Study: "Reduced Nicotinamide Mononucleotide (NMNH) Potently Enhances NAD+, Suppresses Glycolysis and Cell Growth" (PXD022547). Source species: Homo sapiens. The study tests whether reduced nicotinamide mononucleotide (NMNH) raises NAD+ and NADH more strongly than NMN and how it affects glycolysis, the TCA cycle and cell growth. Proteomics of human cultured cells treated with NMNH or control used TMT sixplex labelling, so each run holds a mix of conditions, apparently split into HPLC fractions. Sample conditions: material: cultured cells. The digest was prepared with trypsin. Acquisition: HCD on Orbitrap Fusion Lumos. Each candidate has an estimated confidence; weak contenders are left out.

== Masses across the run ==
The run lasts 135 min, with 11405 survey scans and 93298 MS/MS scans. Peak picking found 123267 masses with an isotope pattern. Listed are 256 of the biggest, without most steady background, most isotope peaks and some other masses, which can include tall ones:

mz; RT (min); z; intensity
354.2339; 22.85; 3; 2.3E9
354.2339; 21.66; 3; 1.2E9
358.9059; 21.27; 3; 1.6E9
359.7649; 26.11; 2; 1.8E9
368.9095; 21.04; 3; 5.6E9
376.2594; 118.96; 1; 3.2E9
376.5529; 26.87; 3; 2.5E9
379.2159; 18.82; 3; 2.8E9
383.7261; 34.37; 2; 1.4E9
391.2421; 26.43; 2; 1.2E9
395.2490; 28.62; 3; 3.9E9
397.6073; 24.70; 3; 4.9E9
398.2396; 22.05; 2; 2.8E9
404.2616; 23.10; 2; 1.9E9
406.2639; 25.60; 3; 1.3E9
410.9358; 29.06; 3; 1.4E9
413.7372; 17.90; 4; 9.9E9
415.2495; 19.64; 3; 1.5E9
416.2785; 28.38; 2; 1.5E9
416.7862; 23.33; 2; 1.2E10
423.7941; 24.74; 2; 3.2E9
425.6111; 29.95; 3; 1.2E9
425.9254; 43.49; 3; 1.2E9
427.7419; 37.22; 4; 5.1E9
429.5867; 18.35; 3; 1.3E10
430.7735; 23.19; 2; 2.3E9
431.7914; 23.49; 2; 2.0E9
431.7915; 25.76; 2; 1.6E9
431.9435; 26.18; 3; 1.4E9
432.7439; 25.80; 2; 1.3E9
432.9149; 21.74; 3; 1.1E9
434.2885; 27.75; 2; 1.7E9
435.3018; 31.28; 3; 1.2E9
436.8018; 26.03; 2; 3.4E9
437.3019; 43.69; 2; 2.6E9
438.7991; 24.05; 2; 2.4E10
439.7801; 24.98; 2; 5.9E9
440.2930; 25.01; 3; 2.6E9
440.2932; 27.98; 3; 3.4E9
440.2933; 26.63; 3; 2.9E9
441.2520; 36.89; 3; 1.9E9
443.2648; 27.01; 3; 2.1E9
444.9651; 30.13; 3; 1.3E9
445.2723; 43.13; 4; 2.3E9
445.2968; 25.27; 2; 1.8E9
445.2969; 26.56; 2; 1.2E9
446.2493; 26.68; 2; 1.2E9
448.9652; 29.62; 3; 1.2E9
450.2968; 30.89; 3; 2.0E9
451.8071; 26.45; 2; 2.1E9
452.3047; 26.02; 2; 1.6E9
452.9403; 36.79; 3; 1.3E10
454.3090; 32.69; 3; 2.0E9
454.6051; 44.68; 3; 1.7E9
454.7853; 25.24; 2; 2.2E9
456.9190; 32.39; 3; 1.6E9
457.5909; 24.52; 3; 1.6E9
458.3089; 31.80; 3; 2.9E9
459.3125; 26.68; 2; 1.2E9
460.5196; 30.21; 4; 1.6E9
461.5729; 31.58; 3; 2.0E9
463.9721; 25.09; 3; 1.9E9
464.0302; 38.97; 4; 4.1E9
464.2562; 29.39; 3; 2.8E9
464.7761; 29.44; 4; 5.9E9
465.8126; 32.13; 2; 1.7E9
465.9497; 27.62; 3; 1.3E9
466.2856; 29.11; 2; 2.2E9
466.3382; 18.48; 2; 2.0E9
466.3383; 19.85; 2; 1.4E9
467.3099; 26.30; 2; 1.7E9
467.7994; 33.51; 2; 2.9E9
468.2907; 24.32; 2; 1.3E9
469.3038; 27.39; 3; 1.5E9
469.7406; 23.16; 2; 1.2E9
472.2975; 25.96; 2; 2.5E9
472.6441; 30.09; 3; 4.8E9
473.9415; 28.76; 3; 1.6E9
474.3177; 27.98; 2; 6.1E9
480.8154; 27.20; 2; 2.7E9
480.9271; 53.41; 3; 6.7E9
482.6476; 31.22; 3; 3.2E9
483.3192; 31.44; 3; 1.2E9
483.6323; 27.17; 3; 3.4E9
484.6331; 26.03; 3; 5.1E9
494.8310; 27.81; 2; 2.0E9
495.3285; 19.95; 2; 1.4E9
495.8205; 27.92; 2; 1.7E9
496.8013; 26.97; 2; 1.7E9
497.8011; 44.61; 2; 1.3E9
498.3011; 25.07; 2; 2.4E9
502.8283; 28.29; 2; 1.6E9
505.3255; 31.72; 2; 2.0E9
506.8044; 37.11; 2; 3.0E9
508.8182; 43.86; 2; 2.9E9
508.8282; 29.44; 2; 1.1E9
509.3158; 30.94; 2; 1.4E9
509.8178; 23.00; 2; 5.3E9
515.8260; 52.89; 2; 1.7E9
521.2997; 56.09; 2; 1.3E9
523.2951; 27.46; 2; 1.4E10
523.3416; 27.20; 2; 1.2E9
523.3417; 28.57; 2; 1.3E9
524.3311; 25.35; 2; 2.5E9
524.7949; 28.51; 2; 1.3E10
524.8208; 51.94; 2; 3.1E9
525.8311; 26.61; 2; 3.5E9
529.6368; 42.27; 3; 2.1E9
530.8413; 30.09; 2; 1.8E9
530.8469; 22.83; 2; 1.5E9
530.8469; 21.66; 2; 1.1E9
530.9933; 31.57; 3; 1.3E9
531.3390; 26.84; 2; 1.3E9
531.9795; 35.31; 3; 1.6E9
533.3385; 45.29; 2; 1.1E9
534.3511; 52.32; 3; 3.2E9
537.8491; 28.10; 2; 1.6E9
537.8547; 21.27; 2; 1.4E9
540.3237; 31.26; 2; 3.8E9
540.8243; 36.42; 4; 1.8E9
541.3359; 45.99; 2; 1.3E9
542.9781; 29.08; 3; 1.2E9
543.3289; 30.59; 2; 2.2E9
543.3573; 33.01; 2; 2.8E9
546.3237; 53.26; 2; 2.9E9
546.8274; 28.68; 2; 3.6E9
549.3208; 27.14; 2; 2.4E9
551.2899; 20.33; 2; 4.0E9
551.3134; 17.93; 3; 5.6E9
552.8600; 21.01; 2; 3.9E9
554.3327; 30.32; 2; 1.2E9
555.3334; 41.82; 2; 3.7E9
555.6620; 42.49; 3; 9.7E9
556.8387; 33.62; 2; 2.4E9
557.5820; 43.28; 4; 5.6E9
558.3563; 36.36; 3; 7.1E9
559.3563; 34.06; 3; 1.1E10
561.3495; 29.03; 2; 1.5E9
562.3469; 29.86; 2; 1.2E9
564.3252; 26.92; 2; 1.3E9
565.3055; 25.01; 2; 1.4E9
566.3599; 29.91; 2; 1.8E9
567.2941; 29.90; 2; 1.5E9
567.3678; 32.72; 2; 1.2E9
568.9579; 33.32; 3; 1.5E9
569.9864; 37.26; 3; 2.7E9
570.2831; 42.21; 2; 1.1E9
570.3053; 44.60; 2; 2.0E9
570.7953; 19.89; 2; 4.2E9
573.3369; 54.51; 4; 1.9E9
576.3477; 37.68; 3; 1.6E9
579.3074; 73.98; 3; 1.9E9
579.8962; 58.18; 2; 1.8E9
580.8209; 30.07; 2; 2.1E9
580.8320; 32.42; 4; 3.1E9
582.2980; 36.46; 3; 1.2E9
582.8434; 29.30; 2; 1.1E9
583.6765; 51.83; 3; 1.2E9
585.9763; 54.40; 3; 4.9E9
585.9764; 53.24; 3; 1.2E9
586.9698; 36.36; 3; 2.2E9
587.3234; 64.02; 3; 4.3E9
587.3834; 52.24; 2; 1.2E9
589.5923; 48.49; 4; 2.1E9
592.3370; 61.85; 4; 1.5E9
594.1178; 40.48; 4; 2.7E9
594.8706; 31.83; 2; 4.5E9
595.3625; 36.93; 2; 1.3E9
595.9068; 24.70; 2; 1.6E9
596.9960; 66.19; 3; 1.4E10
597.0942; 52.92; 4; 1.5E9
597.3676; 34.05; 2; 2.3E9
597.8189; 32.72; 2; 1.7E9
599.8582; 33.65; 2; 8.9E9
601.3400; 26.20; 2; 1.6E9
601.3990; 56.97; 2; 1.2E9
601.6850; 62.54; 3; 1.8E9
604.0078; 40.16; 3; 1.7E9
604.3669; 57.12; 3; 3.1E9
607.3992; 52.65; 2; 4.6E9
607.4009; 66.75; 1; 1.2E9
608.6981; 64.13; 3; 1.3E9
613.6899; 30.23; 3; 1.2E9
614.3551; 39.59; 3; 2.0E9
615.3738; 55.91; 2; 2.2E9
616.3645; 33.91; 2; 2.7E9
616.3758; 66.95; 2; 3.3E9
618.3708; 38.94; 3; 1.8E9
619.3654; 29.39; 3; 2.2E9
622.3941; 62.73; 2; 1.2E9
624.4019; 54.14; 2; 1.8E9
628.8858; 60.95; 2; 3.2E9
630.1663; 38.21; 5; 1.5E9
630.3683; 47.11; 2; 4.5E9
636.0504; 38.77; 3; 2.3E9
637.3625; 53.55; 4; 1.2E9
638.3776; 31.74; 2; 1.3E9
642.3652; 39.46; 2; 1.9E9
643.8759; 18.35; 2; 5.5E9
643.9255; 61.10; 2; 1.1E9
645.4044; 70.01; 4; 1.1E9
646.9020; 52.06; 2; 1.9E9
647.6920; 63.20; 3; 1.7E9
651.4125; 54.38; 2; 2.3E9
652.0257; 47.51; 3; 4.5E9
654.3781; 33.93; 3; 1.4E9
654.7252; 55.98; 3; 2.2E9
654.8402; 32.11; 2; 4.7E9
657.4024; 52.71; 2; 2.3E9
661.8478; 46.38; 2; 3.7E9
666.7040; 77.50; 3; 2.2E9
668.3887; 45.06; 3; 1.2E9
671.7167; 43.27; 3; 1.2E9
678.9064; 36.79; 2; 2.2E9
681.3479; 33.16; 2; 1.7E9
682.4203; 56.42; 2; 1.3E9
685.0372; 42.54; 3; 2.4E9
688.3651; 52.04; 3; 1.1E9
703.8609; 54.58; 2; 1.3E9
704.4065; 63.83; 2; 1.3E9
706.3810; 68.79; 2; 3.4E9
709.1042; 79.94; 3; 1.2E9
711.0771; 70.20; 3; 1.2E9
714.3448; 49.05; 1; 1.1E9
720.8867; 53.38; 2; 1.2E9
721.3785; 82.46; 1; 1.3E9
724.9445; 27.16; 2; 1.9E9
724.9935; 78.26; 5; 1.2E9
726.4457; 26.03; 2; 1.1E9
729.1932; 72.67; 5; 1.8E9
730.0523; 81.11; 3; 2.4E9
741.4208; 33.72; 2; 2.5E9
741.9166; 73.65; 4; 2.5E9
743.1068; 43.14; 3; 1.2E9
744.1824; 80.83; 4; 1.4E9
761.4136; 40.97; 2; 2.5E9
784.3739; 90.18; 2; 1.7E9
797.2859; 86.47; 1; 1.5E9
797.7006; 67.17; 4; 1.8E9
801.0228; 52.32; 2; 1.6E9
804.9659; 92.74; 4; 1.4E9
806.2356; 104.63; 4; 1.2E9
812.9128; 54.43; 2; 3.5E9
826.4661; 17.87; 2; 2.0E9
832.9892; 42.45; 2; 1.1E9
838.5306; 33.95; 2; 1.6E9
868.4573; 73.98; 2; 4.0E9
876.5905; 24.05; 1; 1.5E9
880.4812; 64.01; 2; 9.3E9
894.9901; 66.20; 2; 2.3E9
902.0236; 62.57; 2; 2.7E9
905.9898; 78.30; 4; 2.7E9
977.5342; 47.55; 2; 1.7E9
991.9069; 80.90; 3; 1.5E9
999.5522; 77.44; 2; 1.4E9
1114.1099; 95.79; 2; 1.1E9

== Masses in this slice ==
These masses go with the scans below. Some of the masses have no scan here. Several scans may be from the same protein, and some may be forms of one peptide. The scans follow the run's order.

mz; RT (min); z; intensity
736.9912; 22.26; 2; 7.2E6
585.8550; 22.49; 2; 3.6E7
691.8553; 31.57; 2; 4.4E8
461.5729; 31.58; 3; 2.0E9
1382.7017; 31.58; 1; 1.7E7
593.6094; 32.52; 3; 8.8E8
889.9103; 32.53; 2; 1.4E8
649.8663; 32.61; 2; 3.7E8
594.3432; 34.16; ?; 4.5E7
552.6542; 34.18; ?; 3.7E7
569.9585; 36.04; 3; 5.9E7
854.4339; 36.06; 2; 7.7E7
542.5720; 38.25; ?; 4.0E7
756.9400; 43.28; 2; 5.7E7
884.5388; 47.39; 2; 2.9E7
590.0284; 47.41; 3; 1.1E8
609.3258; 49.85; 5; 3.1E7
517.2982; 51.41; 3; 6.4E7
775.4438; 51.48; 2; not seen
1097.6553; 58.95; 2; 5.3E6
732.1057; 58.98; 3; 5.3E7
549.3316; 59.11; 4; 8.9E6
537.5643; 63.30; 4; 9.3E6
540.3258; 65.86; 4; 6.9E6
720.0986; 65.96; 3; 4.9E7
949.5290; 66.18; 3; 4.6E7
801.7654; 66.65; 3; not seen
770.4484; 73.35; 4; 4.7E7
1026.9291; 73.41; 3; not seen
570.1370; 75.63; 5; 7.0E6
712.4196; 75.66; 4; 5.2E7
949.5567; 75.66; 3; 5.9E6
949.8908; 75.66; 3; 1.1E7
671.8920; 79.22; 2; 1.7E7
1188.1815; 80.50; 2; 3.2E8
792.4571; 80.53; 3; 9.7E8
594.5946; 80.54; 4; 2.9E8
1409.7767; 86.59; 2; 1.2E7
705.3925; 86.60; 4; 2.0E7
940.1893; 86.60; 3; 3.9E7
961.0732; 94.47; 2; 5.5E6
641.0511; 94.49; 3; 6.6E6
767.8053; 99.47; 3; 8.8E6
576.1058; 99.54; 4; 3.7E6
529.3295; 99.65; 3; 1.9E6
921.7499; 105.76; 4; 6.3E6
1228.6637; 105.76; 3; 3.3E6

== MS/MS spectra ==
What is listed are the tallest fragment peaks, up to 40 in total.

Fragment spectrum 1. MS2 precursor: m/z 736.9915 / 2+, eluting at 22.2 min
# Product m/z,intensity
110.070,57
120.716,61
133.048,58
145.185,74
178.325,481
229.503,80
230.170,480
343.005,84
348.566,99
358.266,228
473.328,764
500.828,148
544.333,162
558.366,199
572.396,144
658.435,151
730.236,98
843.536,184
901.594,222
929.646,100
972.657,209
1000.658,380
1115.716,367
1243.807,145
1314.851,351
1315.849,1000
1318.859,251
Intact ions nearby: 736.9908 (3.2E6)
Best candidate: [TMT6plex]-KGEK[TMT6plex]VPK[TMT6plex] [weak]
Ion assignments: 473.33 y2, 230.17 cleaved tag, 1000.66 b5, 1115.72 y6, 358.27 b1, 901.59 b4, 972.66 a5, 558.37 y6^2+, 544.33 b3, 500.83 b5^2+, 572.40 y3, 929.65 y4

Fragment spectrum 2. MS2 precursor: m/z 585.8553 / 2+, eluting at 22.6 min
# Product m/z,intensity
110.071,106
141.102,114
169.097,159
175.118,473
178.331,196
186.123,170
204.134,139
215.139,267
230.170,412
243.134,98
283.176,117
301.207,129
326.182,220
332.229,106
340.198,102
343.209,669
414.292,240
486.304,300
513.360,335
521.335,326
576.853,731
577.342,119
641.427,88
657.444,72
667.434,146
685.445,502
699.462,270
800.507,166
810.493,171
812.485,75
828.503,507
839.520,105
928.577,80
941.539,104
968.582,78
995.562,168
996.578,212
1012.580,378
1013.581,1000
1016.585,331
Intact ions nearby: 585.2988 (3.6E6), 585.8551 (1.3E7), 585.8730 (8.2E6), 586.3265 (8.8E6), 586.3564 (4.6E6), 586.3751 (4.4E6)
Best candidate: not identified

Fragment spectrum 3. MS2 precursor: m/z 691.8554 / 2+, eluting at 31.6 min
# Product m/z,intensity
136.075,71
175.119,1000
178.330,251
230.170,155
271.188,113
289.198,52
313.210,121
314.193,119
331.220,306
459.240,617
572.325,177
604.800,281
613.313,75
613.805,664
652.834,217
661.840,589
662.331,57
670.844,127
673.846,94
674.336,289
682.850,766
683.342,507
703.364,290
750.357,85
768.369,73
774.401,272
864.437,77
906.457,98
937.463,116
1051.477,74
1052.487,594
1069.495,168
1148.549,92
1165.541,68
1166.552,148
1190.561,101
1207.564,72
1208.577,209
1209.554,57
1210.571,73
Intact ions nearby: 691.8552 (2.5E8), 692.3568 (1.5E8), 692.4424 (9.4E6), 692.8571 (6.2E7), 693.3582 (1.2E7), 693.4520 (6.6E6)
Best candidate: [TMT6plex]-GGDLMAYDRR [very strong]
Ion assignments: 175.12 y1, 682.85 prec-H2O^2+, 459.24 b3, 1052.49 b8, 683.34 prec-NH3^2+, 331.22 y2, 703.36 b5, 604.80 b9^2+, 774.40 b6, 572.33 b4, 230.17 cleaved tag, 313.21 y2-H2O, 314.19 y2-NH3, 937.46 b7, 906.46 y7-H2O, 136.08 Y immonium, 662.33 y5-H2O

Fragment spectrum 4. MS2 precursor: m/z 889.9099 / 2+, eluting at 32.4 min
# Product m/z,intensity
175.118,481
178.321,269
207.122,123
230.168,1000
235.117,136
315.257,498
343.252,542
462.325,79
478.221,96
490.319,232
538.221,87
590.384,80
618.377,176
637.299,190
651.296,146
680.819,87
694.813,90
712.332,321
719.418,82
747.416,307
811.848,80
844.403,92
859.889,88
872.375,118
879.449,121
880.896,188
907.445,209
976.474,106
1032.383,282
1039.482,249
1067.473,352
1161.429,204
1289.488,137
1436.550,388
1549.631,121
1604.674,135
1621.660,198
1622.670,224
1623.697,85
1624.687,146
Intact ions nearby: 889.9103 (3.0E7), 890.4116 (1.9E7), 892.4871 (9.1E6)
Best candidate: [TMT6plex]-LFQEC[Carbamidomethyl]C[Carbamidomethyl]PHSTDR [very strong]
Ion assignments: 230.17 cleaved tag, 343.25 b1, 315.26 a1, 175.12 y1, 1436.55 y11, 1067.47 b6, 712.33 y6, 747.42 b4, 1032.38 y8, 1039.48 a6, 490.32 b2, 907.45 b5, 1161.43 y9, 880.90 prec-H2O^2+, 618.38 b3, 651.30 b8^2+, 1289.49 y10, 235.12 internal-PH, 1604.67 b11, 207.12 internal-PH-CO, 879.45 a5, 478.22 y4, 694.81 b9^2+, 538.22 internal-PHSTD, 719.42 a4, 590.38 a3, 462.33 a2

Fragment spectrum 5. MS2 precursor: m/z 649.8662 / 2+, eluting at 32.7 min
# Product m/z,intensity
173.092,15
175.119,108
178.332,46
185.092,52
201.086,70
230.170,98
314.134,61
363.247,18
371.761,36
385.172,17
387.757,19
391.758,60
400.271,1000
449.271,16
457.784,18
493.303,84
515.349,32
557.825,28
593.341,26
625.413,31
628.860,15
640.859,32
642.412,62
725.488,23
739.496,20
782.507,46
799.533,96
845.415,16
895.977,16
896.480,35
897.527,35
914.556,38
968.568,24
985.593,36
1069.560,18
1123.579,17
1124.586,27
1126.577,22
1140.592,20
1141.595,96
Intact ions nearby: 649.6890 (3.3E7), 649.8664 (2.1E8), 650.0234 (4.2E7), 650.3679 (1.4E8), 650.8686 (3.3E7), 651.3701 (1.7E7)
Best candidate: [Acetyl]-AAEADGPLK[TMT6plex]R [very strong]
Ion assignments: 400.27 y5^2+, 175.12 y1, 230.17 cleaved tag, 799.53 y5, 493.30 y7^2+, 201.09 internal-AE, 314.13 b3, 391.76 y5-NH3^2+, 185.09 b2, 782.51 y5-NH3, 914.56 y6, 985.59 y7, 897.53 y6-NH3, 515.35 y2-NH3, 640.86 prec-H2O^2+, 557.83 y8^2+, 593.34 y9^2+, 968.57 y7-NH3, 725.49 y4-NH3, 457.78 y6^2+, 385.17 b4, 449.27 y6-NH3^2+, 173.09 internal-AE-CO

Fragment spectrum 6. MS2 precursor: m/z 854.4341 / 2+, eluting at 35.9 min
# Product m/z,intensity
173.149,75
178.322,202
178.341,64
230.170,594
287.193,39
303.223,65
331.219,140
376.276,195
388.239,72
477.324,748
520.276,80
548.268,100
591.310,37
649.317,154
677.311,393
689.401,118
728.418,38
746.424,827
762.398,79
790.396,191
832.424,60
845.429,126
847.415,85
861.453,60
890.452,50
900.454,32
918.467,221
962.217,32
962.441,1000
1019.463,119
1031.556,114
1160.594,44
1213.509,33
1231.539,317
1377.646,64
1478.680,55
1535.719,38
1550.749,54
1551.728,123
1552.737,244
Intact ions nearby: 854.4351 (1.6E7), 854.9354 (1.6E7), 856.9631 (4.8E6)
Best candidate: [TMT6plex]-TGC[Carbamidomethyl]ELGDGPDTK[TMT6plex] [very strong]
Ion assignments: 962.44 b7, 746.42 y5, 477.32 y2, 230.17 cleaved tag, 677.31 b4, 1231.54 b10, 918.47 y7, 376.28 y1, 790.40 b5, 649.32 a4, 331.22 b1, 845.43 prec-H2O^2+, 1019.46 b8, 689.40 y4, 1031.56 y8, 548.27 b3, 847.42 b6, 520.28 a3, 762.40 a5, 388.24 b2, 303.22 a1, 1377.65 y11, 861.45 y6, 1160.59 y9, 728.42 y5-H2O, 900.45 y7-H2O

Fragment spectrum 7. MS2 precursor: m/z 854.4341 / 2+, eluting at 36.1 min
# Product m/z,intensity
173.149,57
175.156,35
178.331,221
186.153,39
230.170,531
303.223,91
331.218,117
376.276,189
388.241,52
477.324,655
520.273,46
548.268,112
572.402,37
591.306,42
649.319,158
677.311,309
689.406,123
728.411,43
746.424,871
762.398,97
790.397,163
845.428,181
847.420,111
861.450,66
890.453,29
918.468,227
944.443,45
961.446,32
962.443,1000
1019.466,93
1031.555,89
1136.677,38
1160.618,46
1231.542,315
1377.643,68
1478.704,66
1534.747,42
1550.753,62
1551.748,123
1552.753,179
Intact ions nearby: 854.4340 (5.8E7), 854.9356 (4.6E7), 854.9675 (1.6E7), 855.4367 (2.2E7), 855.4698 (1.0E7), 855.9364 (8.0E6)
The same precursor as scan 6 and at about the same time. Recurring here: that scan's y1, y2, y4, y5, y6, y7, y8 and y11.
Best candidate: [TMT6plex]-TGC[Carbamidomethyl]ELGDGPDTK[TMT6plex] [very strong]
Ion assignments: 962.44 b7, 746.42 y5, 477.32 y2, 230.17 cleaved tag, 1231.54 b10, 677.31 b4, 918.47 y7, 376.28 y1, 845.43 prec-H2O^2+, 790.40 b5, 649.32 a4, 689.41 y4, 331.22 b1, 548.27 b3, 847.42 b6, 762.40 a5, 1019.47 b8, 303.22 a1, 1031.56 y8, 1377.64 y11, 861.45 y6, 388.24 b2, 520.27 a3, 944.44 b7-H2O, 728.41 y5-H2O

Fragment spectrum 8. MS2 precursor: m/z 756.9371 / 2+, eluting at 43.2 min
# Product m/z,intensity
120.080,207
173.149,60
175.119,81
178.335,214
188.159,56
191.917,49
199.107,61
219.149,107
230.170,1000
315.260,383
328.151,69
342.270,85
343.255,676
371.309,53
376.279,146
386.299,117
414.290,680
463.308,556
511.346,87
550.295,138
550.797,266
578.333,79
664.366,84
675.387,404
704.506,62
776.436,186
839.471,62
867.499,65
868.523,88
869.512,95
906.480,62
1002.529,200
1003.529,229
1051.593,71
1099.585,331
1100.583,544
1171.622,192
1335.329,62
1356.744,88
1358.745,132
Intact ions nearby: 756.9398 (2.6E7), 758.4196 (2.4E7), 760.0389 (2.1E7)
Best candidate: [TMT6plex]-IAPPETPDSK[TMT6plex] [very strong]
Ion assignments: 230.17 cleaved tag, 414.29 b2, 343.26 b1, 463.31 y2, 675.39 y4, 315.26 a1, 1099.59 y8, 1003.53 y7 iso1, 1002.53 y7, 776.44 y5, 376.28 y1, 550.30 y8^2+, 386.30 a2, 511.35 b3, 578.33 y3, 328.15 internal-PET, 199.11 internal-TP

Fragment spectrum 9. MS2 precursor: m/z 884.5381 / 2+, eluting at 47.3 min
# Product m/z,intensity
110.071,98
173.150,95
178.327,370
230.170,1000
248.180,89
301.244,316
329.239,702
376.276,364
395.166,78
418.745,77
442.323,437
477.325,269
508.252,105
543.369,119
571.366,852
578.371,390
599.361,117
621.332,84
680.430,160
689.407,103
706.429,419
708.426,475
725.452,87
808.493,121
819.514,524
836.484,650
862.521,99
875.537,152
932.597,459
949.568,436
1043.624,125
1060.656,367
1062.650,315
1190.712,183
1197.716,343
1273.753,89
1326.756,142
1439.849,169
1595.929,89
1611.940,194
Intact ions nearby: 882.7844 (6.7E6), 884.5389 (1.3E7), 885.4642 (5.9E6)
Best candidate: [TMT6plex]-VLEHQLLQTTK[TMT6plex] [very strong]
Ion assignments: 230.17 cleaved tag, 571.37 b3, 329.24 b1, 836.48 b5, 819.51 y5, 708.43 b4, 932.60 y6, 442.32 b2, 949.57 b6, 706.43 y4, 578.37 y3, 1060.66 y7, 376.28 y1, 1197.72 y8, 301.24 a1, 1062.65 b7, 477.33 y2, 1190.71 b8, 1439.85 y10, 680.43 a4, 875.54 prec-H2O^2+, 1326.76 y9, 1043.62 y7-NH3, 808.49 a5, 543.37 a3, 599.36 y8^2+, 508.25 internal-LEHQ, 689.41 y4-NH3, 110.07 H immonium, 1273.75 b9-H2O, 395.17 internal-EHQ, 418.75 b5^2+

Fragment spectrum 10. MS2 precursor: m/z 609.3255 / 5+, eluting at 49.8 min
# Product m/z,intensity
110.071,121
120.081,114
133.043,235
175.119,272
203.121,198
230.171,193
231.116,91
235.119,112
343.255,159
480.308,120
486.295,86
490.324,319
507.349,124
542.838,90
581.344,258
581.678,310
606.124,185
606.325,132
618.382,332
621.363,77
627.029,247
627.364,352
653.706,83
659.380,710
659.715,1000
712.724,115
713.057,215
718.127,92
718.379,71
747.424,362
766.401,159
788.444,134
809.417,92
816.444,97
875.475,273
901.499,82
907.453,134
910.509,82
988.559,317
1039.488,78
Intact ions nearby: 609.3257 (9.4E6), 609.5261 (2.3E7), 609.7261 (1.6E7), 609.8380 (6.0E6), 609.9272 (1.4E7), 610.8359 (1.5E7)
Against scan 4, the neutral mass is about 1263.79 Da heavier. Shared peaks include that scan's b1, b2, b3, b4, b5 and y1.
Best candidate: [TMT6plex]-LFQEC[Carbamidomethyl]C[Carbamidomethyl]PHSTDRVVLIGGK[TMT6plex]PDR [very strong]
Ion assignments: 659.72 y16^3+ iso1, 659.38 y16^3+, 747.42 b4, 627.36 internal-GK[TMT6plex]PD, 618.38 b3, 490.32 b2, 988.56 y16^2+, 581.68 y14^3+ iso1, 175.12 y1, 581.34 y14^3+, 627.03 y15^3+, 133.04 C(cam) immonium, 713.06 y17^3+ iso1, 230.17 cleaved tag, 343.26 b1, 907.45 b5, 110.07 H immonium, 480.31 y11^3+, 712.72 y17^3+, 120.08 F immonium, 235.12 internal-PH, 542.84 y8^2+, 486.30 y7^2+

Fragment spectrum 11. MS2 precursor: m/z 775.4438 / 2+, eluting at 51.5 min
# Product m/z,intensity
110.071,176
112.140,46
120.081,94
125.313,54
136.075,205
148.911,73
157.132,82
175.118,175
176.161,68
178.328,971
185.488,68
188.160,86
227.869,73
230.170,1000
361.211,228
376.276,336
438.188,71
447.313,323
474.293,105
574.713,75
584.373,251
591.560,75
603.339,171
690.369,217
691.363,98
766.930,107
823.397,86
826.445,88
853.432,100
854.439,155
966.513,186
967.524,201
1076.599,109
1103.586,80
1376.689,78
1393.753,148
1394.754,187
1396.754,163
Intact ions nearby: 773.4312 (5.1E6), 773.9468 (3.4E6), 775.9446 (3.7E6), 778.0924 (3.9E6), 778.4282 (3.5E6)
Best candidate: [TMT6plex]-MLESYLHAK[TMT6plex] [very strong]
Ion assignments: 230.17 cleaved tag, 376.28 y1, 447.31 y2, 584.37 y3, 361.21 b1, 690.37 b4, 136.08 Y immonium, 967.52 b6 iso1, 966.51 b6, 110.07 H immonium, 603.34 b3, 1076.60 y7, 766.93 prec-NH3^2+, 474.29 b2, 853.43 b5, 1103.59 b7

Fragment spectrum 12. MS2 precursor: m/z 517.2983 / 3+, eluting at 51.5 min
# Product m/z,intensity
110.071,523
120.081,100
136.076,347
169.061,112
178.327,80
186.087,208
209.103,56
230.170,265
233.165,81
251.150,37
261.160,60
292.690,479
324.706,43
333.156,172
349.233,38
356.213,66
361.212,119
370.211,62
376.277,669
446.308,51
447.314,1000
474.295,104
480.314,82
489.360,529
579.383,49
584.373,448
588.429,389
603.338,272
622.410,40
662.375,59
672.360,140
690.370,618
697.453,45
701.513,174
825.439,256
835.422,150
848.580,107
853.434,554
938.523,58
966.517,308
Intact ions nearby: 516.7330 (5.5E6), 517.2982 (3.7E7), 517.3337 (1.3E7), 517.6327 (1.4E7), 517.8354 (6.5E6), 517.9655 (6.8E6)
Same neutral mass as scan 11, in a different charge state and at about the same time. The peaks in common include scan 11's b2, b3, b4, b5, b6, y1, y2 and y3.
Best candidate: [TMT6plex]-MLESYLHAK[TMT6plex] [very strong]
Ion assignments: 447.31 y2, 376.28 y1, 690.37 b4, 853.43 b5, 110.07 H immonium, 292.69 y3^2+, 584.37 y3, 136.08 Y immonium, 966.52 b6, 603.34 b3, 230.17 cleaved tag, 825.44 a5, 835.42 b5-H2O, 672.36 b4-H2O, 361.21 b1, 474.30 b2, 662.38 a4, 938.52 a6, 209.10 internal-HA, 697.45 y4, 349.23 y4^2+, 251.15 internal-LH

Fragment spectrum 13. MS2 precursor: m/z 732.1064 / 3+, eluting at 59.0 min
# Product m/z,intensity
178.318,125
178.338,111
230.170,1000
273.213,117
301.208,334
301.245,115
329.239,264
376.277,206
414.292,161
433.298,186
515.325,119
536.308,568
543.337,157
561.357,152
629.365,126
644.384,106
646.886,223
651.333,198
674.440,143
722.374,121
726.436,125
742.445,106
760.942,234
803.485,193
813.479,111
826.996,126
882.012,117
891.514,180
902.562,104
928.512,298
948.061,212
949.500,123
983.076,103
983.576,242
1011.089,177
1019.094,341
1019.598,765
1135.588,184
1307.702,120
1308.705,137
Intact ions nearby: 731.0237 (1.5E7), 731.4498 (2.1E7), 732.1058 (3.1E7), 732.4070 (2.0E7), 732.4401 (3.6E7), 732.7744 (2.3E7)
Best candidate: [TMT6plex]-AIETFSGK[TMT6plex]VELQGK[TMT6plex] [very strong]
Ion assignments: 230.17 cleaved tag, 301.21 b1, 760.94 b10^2+, 646.89 b8^2+, 376.28 y1, 803.49 y5, 433.30 y2, 414.29 b2, 543.34 b3, 561.36 y3, 674.44 y4, 726.44 prec-NH3^3+, 882.01 y12-H2O^2+, 273.21 a1, 644.38 b4

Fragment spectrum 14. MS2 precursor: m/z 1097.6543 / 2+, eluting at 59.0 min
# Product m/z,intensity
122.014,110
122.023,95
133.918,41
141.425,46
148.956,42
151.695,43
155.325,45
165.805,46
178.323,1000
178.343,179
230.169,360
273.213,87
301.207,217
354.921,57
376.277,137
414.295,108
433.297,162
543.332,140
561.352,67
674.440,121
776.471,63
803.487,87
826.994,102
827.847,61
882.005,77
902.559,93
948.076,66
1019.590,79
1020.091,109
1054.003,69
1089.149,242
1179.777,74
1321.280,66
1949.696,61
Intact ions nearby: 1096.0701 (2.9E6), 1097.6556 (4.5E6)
The same neutral mass as scan 13, in a different charge state and at about the same time. Recurring here: that scan's b1, b2, b3, y1, y2, y3, y4 and y5.
Best candidate: [TMT6plex]-AIETFSGK[TMT6plex]VELQGK[TMT6plex] [very strong]
Ion assignments: 230.17 cleaved tag, 1089.15 prec-NH3^2+, 301.21 b1, 433.30 y2, 543.33 b3, 376.28 y1, 674.44 y4, 414.30 b2, 902.56 y6, 273.21 a1, 803.49 y5, 882.01 y12-H2O^2+, 561.35 y3

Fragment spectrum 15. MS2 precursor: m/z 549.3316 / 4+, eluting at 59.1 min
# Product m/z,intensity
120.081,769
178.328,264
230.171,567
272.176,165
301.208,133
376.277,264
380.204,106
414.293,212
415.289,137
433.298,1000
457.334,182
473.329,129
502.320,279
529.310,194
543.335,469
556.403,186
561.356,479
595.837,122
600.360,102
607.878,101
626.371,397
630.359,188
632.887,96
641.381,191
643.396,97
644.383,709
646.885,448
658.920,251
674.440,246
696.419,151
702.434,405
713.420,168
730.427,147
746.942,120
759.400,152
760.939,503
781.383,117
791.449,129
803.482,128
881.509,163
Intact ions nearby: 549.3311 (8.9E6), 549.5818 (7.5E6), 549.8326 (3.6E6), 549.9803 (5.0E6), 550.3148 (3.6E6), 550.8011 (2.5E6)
Same neutral mass as scan 13, in a different charge state and at about the same time. Shared peaks include scan 13's b4, b8^2+, b10^2+, y1, y2, y3, y4 and y5.
Best candidate: [TMT6plex]-AIETFSGK[TMT6plex]VELQGK[TMT6plex] [very strong]
Ion assignments: 433.30 y2, 120.08 F immonium, 644.38 b4, 230.17 cleaved tag, 760.94 b10^2+, 561.36 y3, 543.34 b3, 646.89 b8^2+, 702.43 y9^2+, 626.37 b4-H2O, 502.32 internal-SGK[TMT6plex], 376.28 y1, 658.92 y8^2+, 674.44 y4, 414.29 b2, 457.33 internal-K[TMT6plex]V, 881.51 b12^2+, 696.42 b9^2+, 415.29 y2-H2O, 301.21 b1, 791.45 b5, 803.48 y5, 643.40 internal-GK[TMT6plex]VE

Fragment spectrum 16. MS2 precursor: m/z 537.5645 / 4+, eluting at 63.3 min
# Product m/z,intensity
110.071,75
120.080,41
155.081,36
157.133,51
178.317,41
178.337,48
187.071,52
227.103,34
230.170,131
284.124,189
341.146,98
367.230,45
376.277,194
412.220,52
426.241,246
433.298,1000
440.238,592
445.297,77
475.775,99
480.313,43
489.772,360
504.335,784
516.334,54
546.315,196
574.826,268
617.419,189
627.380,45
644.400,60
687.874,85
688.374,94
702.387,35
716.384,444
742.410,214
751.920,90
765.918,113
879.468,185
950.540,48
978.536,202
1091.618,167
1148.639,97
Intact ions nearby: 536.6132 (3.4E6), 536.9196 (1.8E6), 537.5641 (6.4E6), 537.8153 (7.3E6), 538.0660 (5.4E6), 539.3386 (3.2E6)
Best candidate: [TMT6plex]-HIFDHVIGPEGVLAGK[TMT6plex] [very strong]
Ion assignments: 433.30 y2, 504.34 y3, 440.24 b5^2+, 716.38 b11^2+, 489.77 b6^2+, 574.83 b8^2+, 742.41 b4, 978.54 b6, 546.32 b7^2+, 376.28 y1, 284.12 internal-GPE, 617.42 y4, 879.47 b5, 1091.62 b7, 230.17 cleaved tag, 765.92 b12^2+, 341.15 internal-GPEG, 1148.64 b8, 688.37 b10^2+ iso1, 687.87 b10^2+, 110.07 H immonium, 187.07 internal-EG, 950.54 a6, 367.23 b1, 627.38 b3, 480.31 b2, 120.08 F immonium, 155.08 internal-GP, 227.10 internal-PE

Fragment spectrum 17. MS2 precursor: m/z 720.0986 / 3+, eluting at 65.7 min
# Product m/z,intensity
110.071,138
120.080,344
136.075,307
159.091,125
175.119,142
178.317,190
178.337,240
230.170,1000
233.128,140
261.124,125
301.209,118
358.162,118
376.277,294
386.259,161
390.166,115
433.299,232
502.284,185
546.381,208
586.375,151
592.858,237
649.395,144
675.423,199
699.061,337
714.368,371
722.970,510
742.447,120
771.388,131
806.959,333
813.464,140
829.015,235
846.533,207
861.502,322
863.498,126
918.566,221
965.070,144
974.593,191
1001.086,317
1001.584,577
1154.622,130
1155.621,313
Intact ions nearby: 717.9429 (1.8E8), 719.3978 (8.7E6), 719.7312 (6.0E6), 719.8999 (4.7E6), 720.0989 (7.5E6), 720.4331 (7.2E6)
Best candidate: [TMT6plex]-ASNPDLK[TMT6plex]LWEIGK[TMT6plex] [very strong]
Ion assignments: 230.17 cleaved tag, 722.97 y8^2+, 714.37 b5, 806.96 b10^2+, 861.50 y5, 376.28 y1, 592.86 b7^2+, 829.02 y10^2+, 433.30 y2, 546.38 y3, 675.42 y4, 974.59 y6, 502.28 b3, 586.38 internal-DLK[TMT6plex], 649.40 b8^2+, 863.50 b11^2+, 159.09 W immonium, 742.45 b9^2+, 301.21 b1

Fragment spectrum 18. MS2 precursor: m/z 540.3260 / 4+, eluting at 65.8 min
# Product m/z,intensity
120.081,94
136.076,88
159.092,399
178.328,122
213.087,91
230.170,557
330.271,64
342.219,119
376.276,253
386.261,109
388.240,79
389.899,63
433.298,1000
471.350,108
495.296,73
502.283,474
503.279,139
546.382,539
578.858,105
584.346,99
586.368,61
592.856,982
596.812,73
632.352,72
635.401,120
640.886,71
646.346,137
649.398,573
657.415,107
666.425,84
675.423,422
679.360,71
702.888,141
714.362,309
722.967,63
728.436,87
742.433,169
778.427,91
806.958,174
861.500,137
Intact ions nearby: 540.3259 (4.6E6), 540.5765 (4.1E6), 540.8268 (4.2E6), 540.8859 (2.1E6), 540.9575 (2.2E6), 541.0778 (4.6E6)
The same neutral mass as scan 17, at another charge and at about the same time. Shared peaks include that scan's b9^2+, b10^2+, y1, y2, y3, y4, y5 and y8^2+.
Best candidate: [TMT6plex]-ASNPDLK[TMT6plex]LWEIGK[TMT6plex] [very strong]
Ion assignments: 433.30 y2, 592.86 b7^2+, 649.40 b8^2+, 230.17 cleaved tag, 546.38 y3, 502.28 b3, 675.42 y4, 159.09 W immonium, 714.36 b5, 376.28 y1, 806.96 b10^2+, 742.43 b9^2+, 861.50 y5, 471.35 internal-LK[TMT6plex], 657.42 y4-H2O, 584.35 b7-NH3^2+, 213.09 internal-PD, 666.43 y7^2+, 388.24 b2, 640.89 b8-NH3^2+, 722.97 y8^2+

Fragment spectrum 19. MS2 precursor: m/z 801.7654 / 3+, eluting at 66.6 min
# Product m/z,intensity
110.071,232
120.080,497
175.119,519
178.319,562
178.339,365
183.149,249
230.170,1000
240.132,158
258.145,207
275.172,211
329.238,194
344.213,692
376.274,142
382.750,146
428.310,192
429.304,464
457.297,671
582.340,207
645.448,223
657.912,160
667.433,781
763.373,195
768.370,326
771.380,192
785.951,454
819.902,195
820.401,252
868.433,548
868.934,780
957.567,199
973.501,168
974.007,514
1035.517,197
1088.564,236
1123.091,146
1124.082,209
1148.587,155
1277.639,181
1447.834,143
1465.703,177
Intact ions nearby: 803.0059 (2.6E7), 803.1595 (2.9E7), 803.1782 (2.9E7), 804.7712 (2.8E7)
Best candidate: [TMT6plex]-NLPLPPPPPPRGGDLMAYDR isolated at M+1 [strong]
Ion assignments: 230.17 cleaved tag, 667.43 b4, 868.93 y16^2+ iso1, 344.21 b1, 457.30 b2, 868.43 y16^2+, 175.12 y1, 974.01 y18^2+ iso1, 429.30 a2, 768.37 y6, 820.40 y15^2+ iso1, 819.90 y15^2+, 771.38 y14^2+, 973.50 y18^2+

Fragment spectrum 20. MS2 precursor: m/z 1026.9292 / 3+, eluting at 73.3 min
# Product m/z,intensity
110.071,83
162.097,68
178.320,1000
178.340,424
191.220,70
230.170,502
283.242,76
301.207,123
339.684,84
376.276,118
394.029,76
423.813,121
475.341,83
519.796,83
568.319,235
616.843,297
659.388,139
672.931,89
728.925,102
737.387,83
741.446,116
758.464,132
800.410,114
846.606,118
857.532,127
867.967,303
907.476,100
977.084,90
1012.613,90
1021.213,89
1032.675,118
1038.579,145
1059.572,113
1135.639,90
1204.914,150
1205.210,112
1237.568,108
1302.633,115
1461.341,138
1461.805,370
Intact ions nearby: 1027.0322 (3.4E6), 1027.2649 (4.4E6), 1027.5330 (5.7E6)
Best candidate: [TMT6plex]-AQGWQGLK[TMT6plex]EYDQALADLK[TMT6plex]K[TMT6plex] [strong]
Ion assignments: 230.17 cleaved tag, 867.97 b11^2+, 301.21 b1, 423.81 y3^2+, 846.61 y3, 376.28 y1, 1032.68 y5, 800.41 b5, 1059.57 b15^2+, 728.93 b9^2+, 672.93 y8^2+

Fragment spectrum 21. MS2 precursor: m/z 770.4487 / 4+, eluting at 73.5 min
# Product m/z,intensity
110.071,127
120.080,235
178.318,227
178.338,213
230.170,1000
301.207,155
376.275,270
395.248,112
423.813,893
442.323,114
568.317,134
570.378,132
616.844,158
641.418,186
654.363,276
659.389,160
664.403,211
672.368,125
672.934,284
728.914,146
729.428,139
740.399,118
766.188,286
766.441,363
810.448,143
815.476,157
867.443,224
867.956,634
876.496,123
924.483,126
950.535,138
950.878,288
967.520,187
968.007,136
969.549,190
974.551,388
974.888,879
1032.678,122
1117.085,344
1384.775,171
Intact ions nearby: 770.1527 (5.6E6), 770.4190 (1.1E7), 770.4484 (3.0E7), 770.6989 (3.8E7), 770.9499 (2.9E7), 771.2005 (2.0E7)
Same neutral mass as scan 20, at another charge and at about the same time. Recurring here: that scan's b1, b9^2+, b11^2+, y1, y3^2+, y5 and y8^2+.
Best candidate: [TMT6plex]-AQGWQGLK[TMT6plex]EYDQALADLK[TMT6plex]K[TMT6plex] [very strong]
Ion assignments: 230.17 cleaved tag, 423.81 y3^2+, 867.96 b11^2+, 766.44 prec-NH3^4+ iso1, 1117.09 b16^2+, 766.19 prec-NH3^4+, 672.93 y8^2+, 654.36 b4-H2O, 376.28 y1, 664.40 b8^2+, 967.52 b13^2+, 301.21 b1, 728.91 b9^2+, 810.45 b10^2+, 672.37 b4, 876.50 y11^2+, 1032.68 y5

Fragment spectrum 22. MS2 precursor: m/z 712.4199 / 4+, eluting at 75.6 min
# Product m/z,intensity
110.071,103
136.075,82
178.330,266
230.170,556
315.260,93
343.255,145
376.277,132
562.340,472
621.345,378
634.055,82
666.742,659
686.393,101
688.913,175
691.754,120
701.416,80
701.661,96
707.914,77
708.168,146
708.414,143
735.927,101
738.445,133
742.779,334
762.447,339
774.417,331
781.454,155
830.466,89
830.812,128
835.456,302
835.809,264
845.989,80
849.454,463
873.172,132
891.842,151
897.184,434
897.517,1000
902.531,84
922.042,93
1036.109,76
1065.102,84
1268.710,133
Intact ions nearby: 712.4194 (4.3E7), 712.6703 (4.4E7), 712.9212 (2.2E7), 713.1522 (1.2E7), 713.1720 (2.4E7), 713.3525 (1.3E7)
Best candidate: [TMT6plex]-LYDIDVAK[TMT6plex]VNTLIRPDGEK[TMT6plex] [very strong]
Ion assignments: 666.74 y14^3+, 230.17 cleaved tag, 562.34 y3, 849.45 b5, 621.35 b3, 762.45 b16^3+, 742.78 y16^3+, 774.42 y5, 688.91 b8^2+, 781.45 b17^3+, 708.17 prec-NH3^4+, 343.26 b1, 708.41 prec-NH3^4+ iso1, 738.45 b9^2+, 376.28 y1, 691.75 b14^3+, 735.93 y11^2+, 686.39 y10^2+, 315.26 a1, 902.53 b12^2+, 136.08 Y immonium, 845.99 b11^2+, 707.91 prec-H2O^4+

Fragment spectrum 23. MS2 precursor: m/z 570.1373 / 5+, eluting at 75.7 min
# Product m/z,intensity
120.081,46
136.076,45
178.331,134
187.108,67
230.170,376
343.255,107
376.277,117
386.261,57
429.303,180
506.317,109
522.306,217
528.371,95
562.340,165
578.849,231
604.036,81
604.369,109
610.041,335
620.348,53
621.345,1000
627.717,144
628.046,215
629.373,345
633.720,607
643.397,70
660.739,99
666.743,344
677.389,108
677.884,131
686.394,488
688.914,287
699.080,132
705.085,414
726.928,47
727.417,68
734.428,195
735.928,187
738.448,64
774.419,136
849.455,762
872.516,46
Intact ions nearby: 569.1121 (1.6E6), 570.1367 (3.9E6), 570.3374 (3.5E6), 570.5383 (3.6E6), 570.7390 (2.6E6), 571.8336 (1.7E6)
The same neutral mass as scan 22, at another charge and at about the same time. The peaks in common include scan 22's b8^2+, b9^2+, y1, y3, y5, y10^2+, y11^2+ and y14^3+.
Best candidate: [TMT6plex]-LYDIDVAK[TMT6plex]VNTLIRPDGEK[TMT6plex] [very strong]
Ion assignments: 621.35 b3, 849.46 b5, 633.72 y13^3+, 686.39 y10^2+, 705.09 y15^3+, 230.17 cleaved tag, 629.37 y9^2+, 666.74 y14^3+, 610.04 y12^3+, 688.91 b8^2+, 578.85 y8^2+, 522.31 y7^2+, 734.43 b4, 735.93 y11^2+, 429.30 internal-AK[TMT6plex], 562.34 y3, 774.42 y5, 677.88 y10-NH3^2+, 376.28 y1, 506.32 b2, 677.39 y10-H2O^2+, 343.26 b1, 528.37 internal-VAK[TMT6plex], 643.40 internal-DVAK[TMT6plex], 727.42 y11-NH3^2+, 738.45 b9^2+, 726.93 y11-H2O^2+, 136.08 Y immonium

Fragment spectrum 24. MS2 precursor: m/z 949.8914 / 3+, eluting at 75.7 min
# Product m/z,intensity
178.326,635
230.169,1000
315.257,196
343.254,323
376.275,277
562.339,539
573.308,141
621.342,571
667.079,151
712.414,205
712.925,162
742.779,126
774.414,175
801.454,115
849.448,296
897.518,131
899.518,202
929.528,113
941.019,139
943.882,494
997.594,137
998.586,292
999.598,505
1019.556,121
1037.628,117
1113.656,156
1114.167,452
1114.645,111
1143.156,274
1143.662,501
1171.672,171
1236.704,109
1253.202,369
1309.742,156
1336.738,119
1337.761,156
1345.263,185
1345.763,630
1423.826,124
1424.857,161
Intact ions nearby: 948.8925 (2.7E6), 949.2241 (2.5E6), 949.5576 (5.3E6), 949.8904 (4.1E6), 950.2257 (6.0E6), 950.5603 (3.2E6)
Best candidate: [TMT6plex]-LYDIDVAK[TMT6plex]VNTLIRPDGEK[TMT6plex] isolated at M+1 [strong]
Ion assignments: 230.17 cleaved tag, 621.34 b3, 562.34 y3, 999.60 y14^2+, 1143.66 b16^2+ iso1, 943.88 prec-NH3^3+, 1114.17 y16^2+ iso1, 343.25 b1, 849.45 b5, 376.28 y1, 1143.16 b16^2+, 315.26 a1, 774.41 y5, 1171.67 b17^2+, 1113.66 y16^2+, 742.78 y16^3+, 1423.83 prec^2+, 1019.56 b7

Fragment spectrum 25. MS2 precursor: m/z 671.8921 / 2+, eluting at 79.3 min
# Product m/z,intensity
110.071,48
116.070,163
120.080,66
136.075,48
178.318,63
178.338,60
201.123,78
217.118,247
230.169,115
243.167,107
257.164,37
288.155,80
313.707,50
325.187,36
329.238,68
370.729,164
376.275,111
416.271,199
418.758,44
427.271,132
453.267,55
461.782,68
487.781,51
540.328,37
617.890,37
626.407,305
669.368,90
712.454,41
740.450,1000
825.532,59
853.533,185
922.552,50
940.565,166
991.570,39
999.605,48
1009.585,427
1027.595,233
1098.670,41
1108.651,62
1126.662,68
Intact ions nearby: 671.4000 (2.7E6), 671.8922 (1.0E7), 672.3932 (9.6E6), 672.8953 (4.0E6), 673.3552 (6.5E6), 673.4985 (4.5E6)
Best candidate: [TMT6plex]-VSPLNLSSVTP [very strong]
Ion assignments: 740.45 b5, 1009.59 b8-H2O, 626.41 b4, 217.12 y2, 1027.60 b8, 416.27 b2, 853.53 b6, 940.57 b7, 116.07 y1, 230.17 cleaved tag, 288.16 internal-LSS, 201.12 internal-LS, 1126.66 b9, 329.24 b1, 1108.65 b9-H2O, 922.55 b7-H2O, 999.61 a8, 1098.67 a9, 712.45 a5, 325.19 internal-PLN

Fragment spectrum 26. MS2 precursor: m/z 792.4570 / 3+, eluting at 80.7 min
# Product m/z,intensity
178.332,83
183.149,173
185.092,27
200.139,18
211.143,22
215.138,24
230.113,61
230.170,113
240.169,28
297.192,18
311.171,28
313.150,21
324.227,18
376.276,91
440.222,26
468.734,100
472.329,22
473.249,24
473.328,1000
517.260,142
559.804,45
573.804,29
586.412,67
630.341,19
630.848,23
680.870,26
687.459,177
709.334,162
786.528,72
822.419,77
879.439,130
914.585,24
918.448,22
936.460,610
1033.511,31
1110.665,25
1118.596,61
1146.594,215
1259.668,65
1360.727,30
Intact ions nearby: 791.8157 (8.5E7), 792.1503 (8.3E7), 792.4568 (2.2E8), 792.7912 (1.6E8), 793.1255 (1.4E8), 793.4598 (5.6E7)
Best candidate: [TMT6plex]-GSYGDLGGPIITTQVTIPK[TMT6plex] [very strong]
Ion assignments: 473.33 y2, 936.46 b8, 1146.59 b10, 687.46 y4, 183.15 internal-PI-CO, 709.33 b5, 879.44 b7, 230.17 cleaved tag, 376.28 y1, 822.42 b6, 786.53 y5, 586.41 y3, 230.11 internal-TQ, 1118.60 a10, 1033.51 b9, 1360.73 b12, 914.59 y6, 215.14 internal-IT, 918.45 b8-H2O, 211.14 internal-PI, 324.23 internal-PII

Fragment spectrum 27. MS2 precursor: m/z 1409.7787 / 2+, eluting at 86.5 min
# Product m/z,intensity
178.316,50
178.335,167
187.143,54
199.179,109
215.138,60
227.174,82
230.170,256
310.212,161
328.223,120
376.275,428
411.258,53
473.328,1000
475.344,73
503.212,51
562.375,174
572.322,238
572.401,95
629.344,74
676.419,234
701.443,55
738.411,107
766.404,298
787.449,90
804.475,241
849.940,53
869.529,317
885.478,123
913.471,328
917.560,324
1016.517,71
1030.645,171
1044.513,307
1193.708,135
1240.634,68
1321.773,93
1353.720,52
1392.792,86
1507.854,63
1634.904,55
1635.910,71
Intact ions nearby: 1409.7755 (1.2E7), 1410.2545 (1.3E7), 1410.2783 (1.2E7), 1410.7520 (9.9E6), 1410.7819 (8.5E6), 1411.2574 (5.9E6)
Best candidate: IITITGTQDQIQNAQYLLQNSVK[TMT6plex] [very strong]
Ion assignments: 376.28 y1, 917.56 y6, 230.17 cleaved tag, 804.48 y5, 676.42 y4, 562.38 y3, 1030.65 y7, 310.21 b3-H2O, 1193.71 y8, 328.22 b3, 199.18 a2, 1321.77 y9, 787.45 y5-NH3, 1392.79 y10, 227.17 b2, 475.34 y2, 1635.91 y12 iso1, 1634.90 y12

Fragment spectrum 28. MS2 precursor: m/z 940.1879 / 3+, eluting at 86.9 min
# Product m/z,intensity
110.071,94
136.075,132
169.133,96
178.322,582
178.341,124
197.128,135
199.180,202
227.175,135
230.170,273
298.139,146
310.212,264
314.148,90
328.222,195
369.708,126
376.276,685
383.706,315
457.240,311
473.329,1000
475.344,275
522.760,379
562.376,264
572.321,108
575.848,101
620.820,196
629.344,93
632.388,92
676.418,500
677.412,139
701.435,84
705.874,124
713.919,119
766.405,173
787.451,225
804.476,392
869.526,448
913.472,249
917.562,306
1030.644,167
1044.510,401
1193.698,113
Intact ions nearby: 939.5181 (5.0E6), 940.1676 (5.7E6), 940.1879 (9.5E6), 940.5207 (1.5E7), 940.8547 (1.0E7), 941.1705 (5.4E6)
Same neutral mass as scan 27, in a different charge state and at about the same time. Shared peaks include scan 27's y1, y2, y3, y4, y5, y6, y7 and y8.
Best candidate: IITITGTQDQIQNAQYLLQNSVK[TMT6plex] [strong]
Ion assignments: 376.28 y1, 676.42 y4, 804.48 y5, 917.56 y6, 475.34 y2, 230.17 cleaved tag, 562.38 y3, 310.21 b3-H2O, 787.45 y5-NH3, 199.18 a2, 328.22 b3, 1030.64 y7, 227.18 b2, 136.08 Y immonium, 1193.70 y8

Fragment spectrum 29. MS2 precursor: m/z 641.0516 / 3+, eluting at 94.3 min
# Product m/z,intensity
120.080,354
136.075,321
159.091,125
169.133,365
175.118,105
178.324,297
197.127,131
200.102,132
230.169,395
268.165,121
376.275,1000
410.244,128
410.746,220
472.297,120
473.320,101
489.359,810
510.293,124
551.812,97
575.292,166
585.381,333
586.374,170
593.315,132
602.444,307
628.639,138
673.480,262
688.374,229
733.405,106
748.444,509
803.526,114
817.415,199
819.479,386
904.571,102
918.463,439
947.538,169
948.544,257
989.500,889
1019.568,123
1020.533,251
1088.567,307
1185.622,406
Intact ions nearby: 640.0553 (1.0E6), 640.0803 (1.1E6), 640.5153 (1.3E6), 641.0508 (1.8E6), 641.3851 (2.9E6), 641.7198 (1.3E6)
Best candidate: [TMT6plex]-LELYAQATEALLK[TMT6plex] [very strong]
Ion assignments: 376.28 y1, 489.36 y2, 748.44 b4, 230.17 cleaved tag, 819.48 b5, 585.38 b3, 136.08 Y immonium, 602.44 y3, 673.48 y4, 947.54 b6, 472.30 b2

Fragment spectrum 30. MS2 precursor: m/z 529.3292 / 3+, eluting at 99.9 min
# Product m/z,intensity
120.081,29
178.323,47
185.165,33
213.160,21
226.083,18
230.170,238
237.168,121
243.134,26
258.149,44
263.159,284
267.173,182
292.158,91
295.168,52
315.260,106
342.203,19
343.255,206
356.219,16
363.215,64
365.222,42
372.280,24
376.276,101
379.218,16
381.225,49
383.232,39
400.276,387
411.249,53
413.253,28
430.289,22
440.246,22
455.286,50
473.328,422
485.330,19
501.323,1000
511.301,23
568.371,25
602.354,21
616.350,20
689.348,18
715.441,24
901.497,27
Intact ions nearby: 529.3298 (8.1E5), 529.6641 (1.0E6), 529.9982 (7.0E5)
Best candidate: IVLELFADIVPK[TMT6plex] [very strong]
Ion assignments: 473.33 y2, 230.17 cleaved tag, 237.17 y2^2+, 376.28 y1, 455.29 b4, 185.17 a2, 120.08 F immonium, 901.50 b8, 568.37 b5, 715.44 b6, 213.16 b2, 342.20 internal-VLE, 356.22 internal-LEL

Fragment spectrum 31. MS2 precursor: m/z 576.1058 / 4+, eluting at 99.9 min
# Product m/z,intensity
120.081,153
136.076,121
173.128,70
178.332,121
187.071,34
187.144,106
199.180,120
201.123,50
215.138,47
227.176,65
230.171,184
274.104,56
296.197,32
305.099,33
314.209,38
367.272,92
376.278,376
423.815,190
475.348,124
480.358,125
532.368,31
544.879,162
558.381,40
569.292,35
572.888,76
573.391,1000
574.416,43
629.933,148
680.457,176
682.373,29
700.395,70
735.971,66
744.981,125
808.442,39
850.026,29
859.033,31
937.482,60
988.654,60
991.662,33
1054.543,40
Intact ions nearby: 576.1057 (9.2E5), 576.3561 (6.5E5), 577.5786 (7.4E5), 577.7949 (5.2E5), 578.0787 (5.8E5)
Best candidate: ILSISADIETIGEILK[TMT6plex]K[TMT6plex] [very strong]
Ion assignments: 573.39 y6^2+, 376.28 y1, 423.82 y3^2+, 230.17 cleaved tag, 680.46 y8^2+, 544.88 y5^2+, 629.93 y7^2+, 744.98 y9^2+, 480.36 y4^2+, 199.18 a2, 187.14 internal-TI-CO, 367.27 y2^2+, 700.40 b7, 173.13 internal-LS-CO, 735.97 y9-H2O^2+, 227.18 b2, 274.10 internal-SAD, 201.12 internal-LS, 215.14 internal-TI, 314.21 b3, 187.07 internal-AD, 296.20 b3-H2O, 859.03 y11^2+, 850.03 y11-H2O^2+

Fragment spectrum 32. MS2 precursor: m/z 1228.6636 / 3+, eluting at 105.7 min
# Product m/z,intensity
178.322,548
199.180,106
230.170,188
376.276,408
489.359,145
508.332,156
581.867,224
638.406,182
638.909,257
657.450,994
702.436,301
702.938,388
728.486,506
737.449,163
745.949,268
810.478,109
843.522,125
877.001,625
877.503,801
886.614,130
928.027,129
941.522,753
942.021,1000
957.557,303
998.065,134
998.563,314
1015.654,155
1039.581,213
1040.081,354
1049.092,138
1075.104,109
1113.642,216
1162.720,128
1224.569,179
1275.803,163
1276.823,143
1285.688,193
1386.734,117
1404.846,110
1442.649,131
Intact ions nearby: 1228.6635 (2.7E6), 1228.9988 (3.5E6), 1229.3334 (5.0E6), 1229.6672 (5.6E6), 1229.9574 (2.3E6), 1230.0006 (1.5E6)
Best candidate: [TMT6plex]-SK[TMT6plex]IVEFLQSFDEITAMTGDGVNDAPALK[TMT6plex] [very strong]
Ion assignments: 942.02 b12^2+ iso1, 657.45 y4, 877.50 b11^2+ iso1, 941.52 b12^2+, 877.00 b11^2+, 728.49 y5, 376.28 y1, 702.94 b8^2+ iso1, 1040.08 b14-NH3^2+, 998.56 b13^2+ iso1, 957.56 y7, 702.44 b8^2+, 745.95 b9^2+, 638.91 b7^2+ iso1, 581.87 b6^2+, 1113.64 y9, 1285.69 y11, 230.17 cleaved tag, 638.41 b7^2+, 1275.80 b7, 508.33 b5^2+, 1015.65 b5, 489.36 y2, 998.07 b13^2+, 886.61 b4, 1162.72 b6, 843.52 y6, 1386.73 y12, 810.48 b10-H2O^2+, 1075.10 b15-H2O^2+

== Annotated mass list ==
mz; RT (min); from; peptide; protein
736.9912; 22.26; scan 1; [TMT6plex]-KGEK[TMT6plex]VPK[TMT6plex] (only a guess); HMGN2, if the peptide is right
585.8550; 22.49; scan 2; unassigned; -
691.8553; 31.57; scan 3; [TMT6plex]-GGDLMAYDRR; HNRNPK
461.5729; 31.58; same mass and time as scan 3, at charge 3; [TMT6plex]-GGDLMAYDRR; HNRNPK
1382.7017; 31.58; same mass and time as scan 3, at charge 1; [TMT6plex]-GGDLMAYDRR; HNRNPK
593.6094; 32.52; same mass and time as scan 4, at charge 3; [TMT6plex]-LFQEC[Carbamidomethyl]C[Carbamidomethyl]PHSTDR; HNRNPK
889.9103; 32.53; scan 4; [TMT6plex]-LFQEC[Carbamidomethyl]C[Carbamidomethyl]PHSTDR; HNRNPK
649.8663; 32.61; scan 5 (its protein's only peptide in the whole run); [Acetyl]-AAEADGPLK[TMT6plex]R; MPDU1 (rests on one peptide)
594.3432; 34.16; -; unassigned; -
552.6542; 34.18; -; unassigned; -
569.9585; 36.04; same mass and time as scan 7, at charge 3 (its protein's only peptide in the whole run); [TMT6plex]-TGC[Carbamidomethyl]ELGDGPDTK[TMT6plex]; PAGE1 (rests on one peptide)
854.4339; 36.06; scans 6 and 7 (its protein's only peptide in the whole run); [TMT6plex]-TGC[Carbamidomethyl]ELGDGPDTK[TMT6plex]; PAGE1 (rests on one peptide)
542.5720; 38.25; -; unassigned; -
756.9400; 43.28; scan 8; [TMT6plex]-IAPPETPDSK[TMT6plex]; IGF2BP1
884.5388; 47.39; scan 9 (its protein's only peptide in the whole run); [TMT6plex]-VLEHQLLQTTK[TMT6plex]; TXNDC9 (rests on one peptide)
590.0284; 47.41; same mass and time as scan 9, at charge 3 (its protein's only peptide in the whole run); [TMT6plex]-VLEHQLLQTTK[TMT6plex]; TXNDC9 (rests on one peptide)
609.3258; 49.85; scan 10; [TMT6plex]-LFQEC[Carbamidomethyl]C[Carbamidomethyl]PHSTDRVVLIGGK[TMT6plex]PDR; HNRNPK
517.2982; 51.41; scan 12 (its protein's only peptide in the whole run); [TMT6plex]-MLESYLHAK[TMT6plex]; CARM1 (rests on one peptide)
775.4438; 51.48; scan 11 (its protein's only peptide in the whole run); [TMT6plex]-MLESYLHAK[TMT6plex]; CARM1 (rests on one peptide)
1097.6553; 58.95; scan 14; [TMT6plex]-AIETFSGK[TMT6plex]VELQGK[TMT6plex]; IGF2BP1
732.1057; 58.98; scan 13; [TMT6plex]-AIETFSGK[TMT6plex]VELQGK[TMT6plex]; IGF2BP1
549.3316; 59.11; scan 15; [TMT6plex]-AIETFSGK[TMT6plex]VELQGK[TMT6plex]; IGF2BP1
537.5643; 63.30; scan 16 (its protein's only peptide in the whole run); [TMT6plex]-HIFDHVIGPEGVLAGK[TMT6plex]; ABCC3 (rests on one peptide)
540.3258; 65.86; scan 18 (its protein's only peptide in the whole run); [TMT6plex]-ASNPDLK[TMT6plex]LWEIGK[TMT6plex]; SMARCE1 (rests on one peptide)
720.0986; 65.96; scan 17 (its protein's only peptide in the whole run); [TMT6plex]-ASNPDLK[TMT6plex]LWEIGK[TMT6plex]; SMARCE1 (rests on one peptide)
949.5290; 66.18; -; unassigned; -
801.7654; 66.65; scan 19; [TMT6plex]-NLPLPPPPPPRGGDLMAYDR isolated at M+1; HNRNPK
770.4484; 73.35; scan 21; [TMT6plex]-AQGWQGLK[TMT6plex]EYDQALADLK[TMT6plex]K[TMT6plex]; PPID
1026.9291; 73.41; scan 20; [TMT6plex]-AQGWQGLK[TMT6plex]EYDQALADLK[TMT6plex]K[TMT6plex]; PPID
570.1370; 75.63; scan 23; [TMT6plex]-LYDIDVAK[TMT6plex]VNTLIRPDGEK[TMT6plex]; RPL23A
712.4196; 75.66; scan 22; [TMT6plex]-LYDIDVAK[TMT6plex]VNTLIRPDGEK[TMT6plex]; RPL23A
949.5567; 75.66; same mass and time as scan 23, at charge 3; [TMT6plex]-LYDIDVAK[TMT6plex]VNTLIRPDGEK[TMT6plex]; RPL23A
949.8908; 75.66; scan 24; [TMT6plex]-LYDIDVAK[TMT6plex]VNTLIRPDGEK[TMT6plex] isolated at M+1; RPL23A
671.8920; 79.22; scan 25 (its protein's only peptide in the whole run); [TMT6plex]-VSPLNLSSVTP; CDC23 (rests on one peptide)
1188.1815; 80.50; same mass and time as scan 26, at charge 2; [TMT6plex]-GSYGDLGGPIITTQVTIPK[TMT6plex]; HNRNPK
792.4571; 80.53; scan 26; [TMT6plex]-GSYGDLGGPIITTQVTIPK[TMT6plex]; HNRNPK
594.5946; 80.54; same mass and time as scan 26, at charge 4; [TMT6plex]-GSYGDLGGPIITTQVTIPK[TMT6plex]; HNRNPK
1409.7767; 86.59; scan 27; IITITGTQDQIQNAQYLLQNSVK[TMT6plex]; HNRNPK
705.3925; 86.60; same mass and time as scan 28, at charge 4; IITITGTQDQIQNAQYLLQNSVK[TMT6plex]; HNRNPK
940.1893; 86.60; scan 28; IITITGTQDQIQNAQYLLQNSVK[TMT6plex]; HNRNPK
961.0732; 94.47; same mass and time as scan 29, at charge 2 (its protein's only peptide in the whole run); [TMT6plex]-LELYAQATEALLK[TMT6plex]; EARS2 (rests on one peptide)
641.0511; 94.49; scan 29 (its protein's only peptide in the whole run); [TMT6plex]-LELYAQATEALLK[TMT6plex]; EARS2 (rests on one peptide)
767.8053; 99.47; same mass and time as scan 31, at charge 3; ILSISADIETIGEILK[TMT6plex]K[TMT6plex]; HNRNPK
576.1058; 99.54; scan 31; ILSISADIETIGEILK[TMT6plex]K[TMT6plex]; HNRNPK
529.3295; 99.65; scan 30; IVLELFADIVPK[TMT6plex]; PPID
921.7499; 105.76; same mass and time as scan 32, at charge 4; [TMT6plex]-SK[TMT6plex]IVEFLQSFDEITAMTGDGVNDAPALK[TMT6plex]; ATP2A2
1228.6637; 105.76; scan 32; [TMT6plex]-SK[TMT6plex]IVEFLQSFDEITAMTGDGVNDAPALK[TMT6plex]; ATP2A2

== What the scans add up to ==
- Scans 3, 4, 10, 19, 26, 27, 28 and 31: 7 peptides of Heterogeneous nuclear ribonucleoprotein K (HNRNPK, P61978). These scans cover residues 87-103, 180-201, 306-326, 378-396 and 434-456 of its 463 residues.
- Scans 8, 13, 14 and 15: 2 peptides of Insulin-like growth factor 2 mRNA-binding protein 1 (IGF2BP1, Q9NZI8). These scans cover residues 53-66 and 441-450 of its 577 residues.
- Scans 20, 21 and 30: 2 peptides of Peptidyl-prolyl cis-trans isomerase D (PPID, Q08752). These scans cover residues 32-43 and 314-332 of its 370 residues.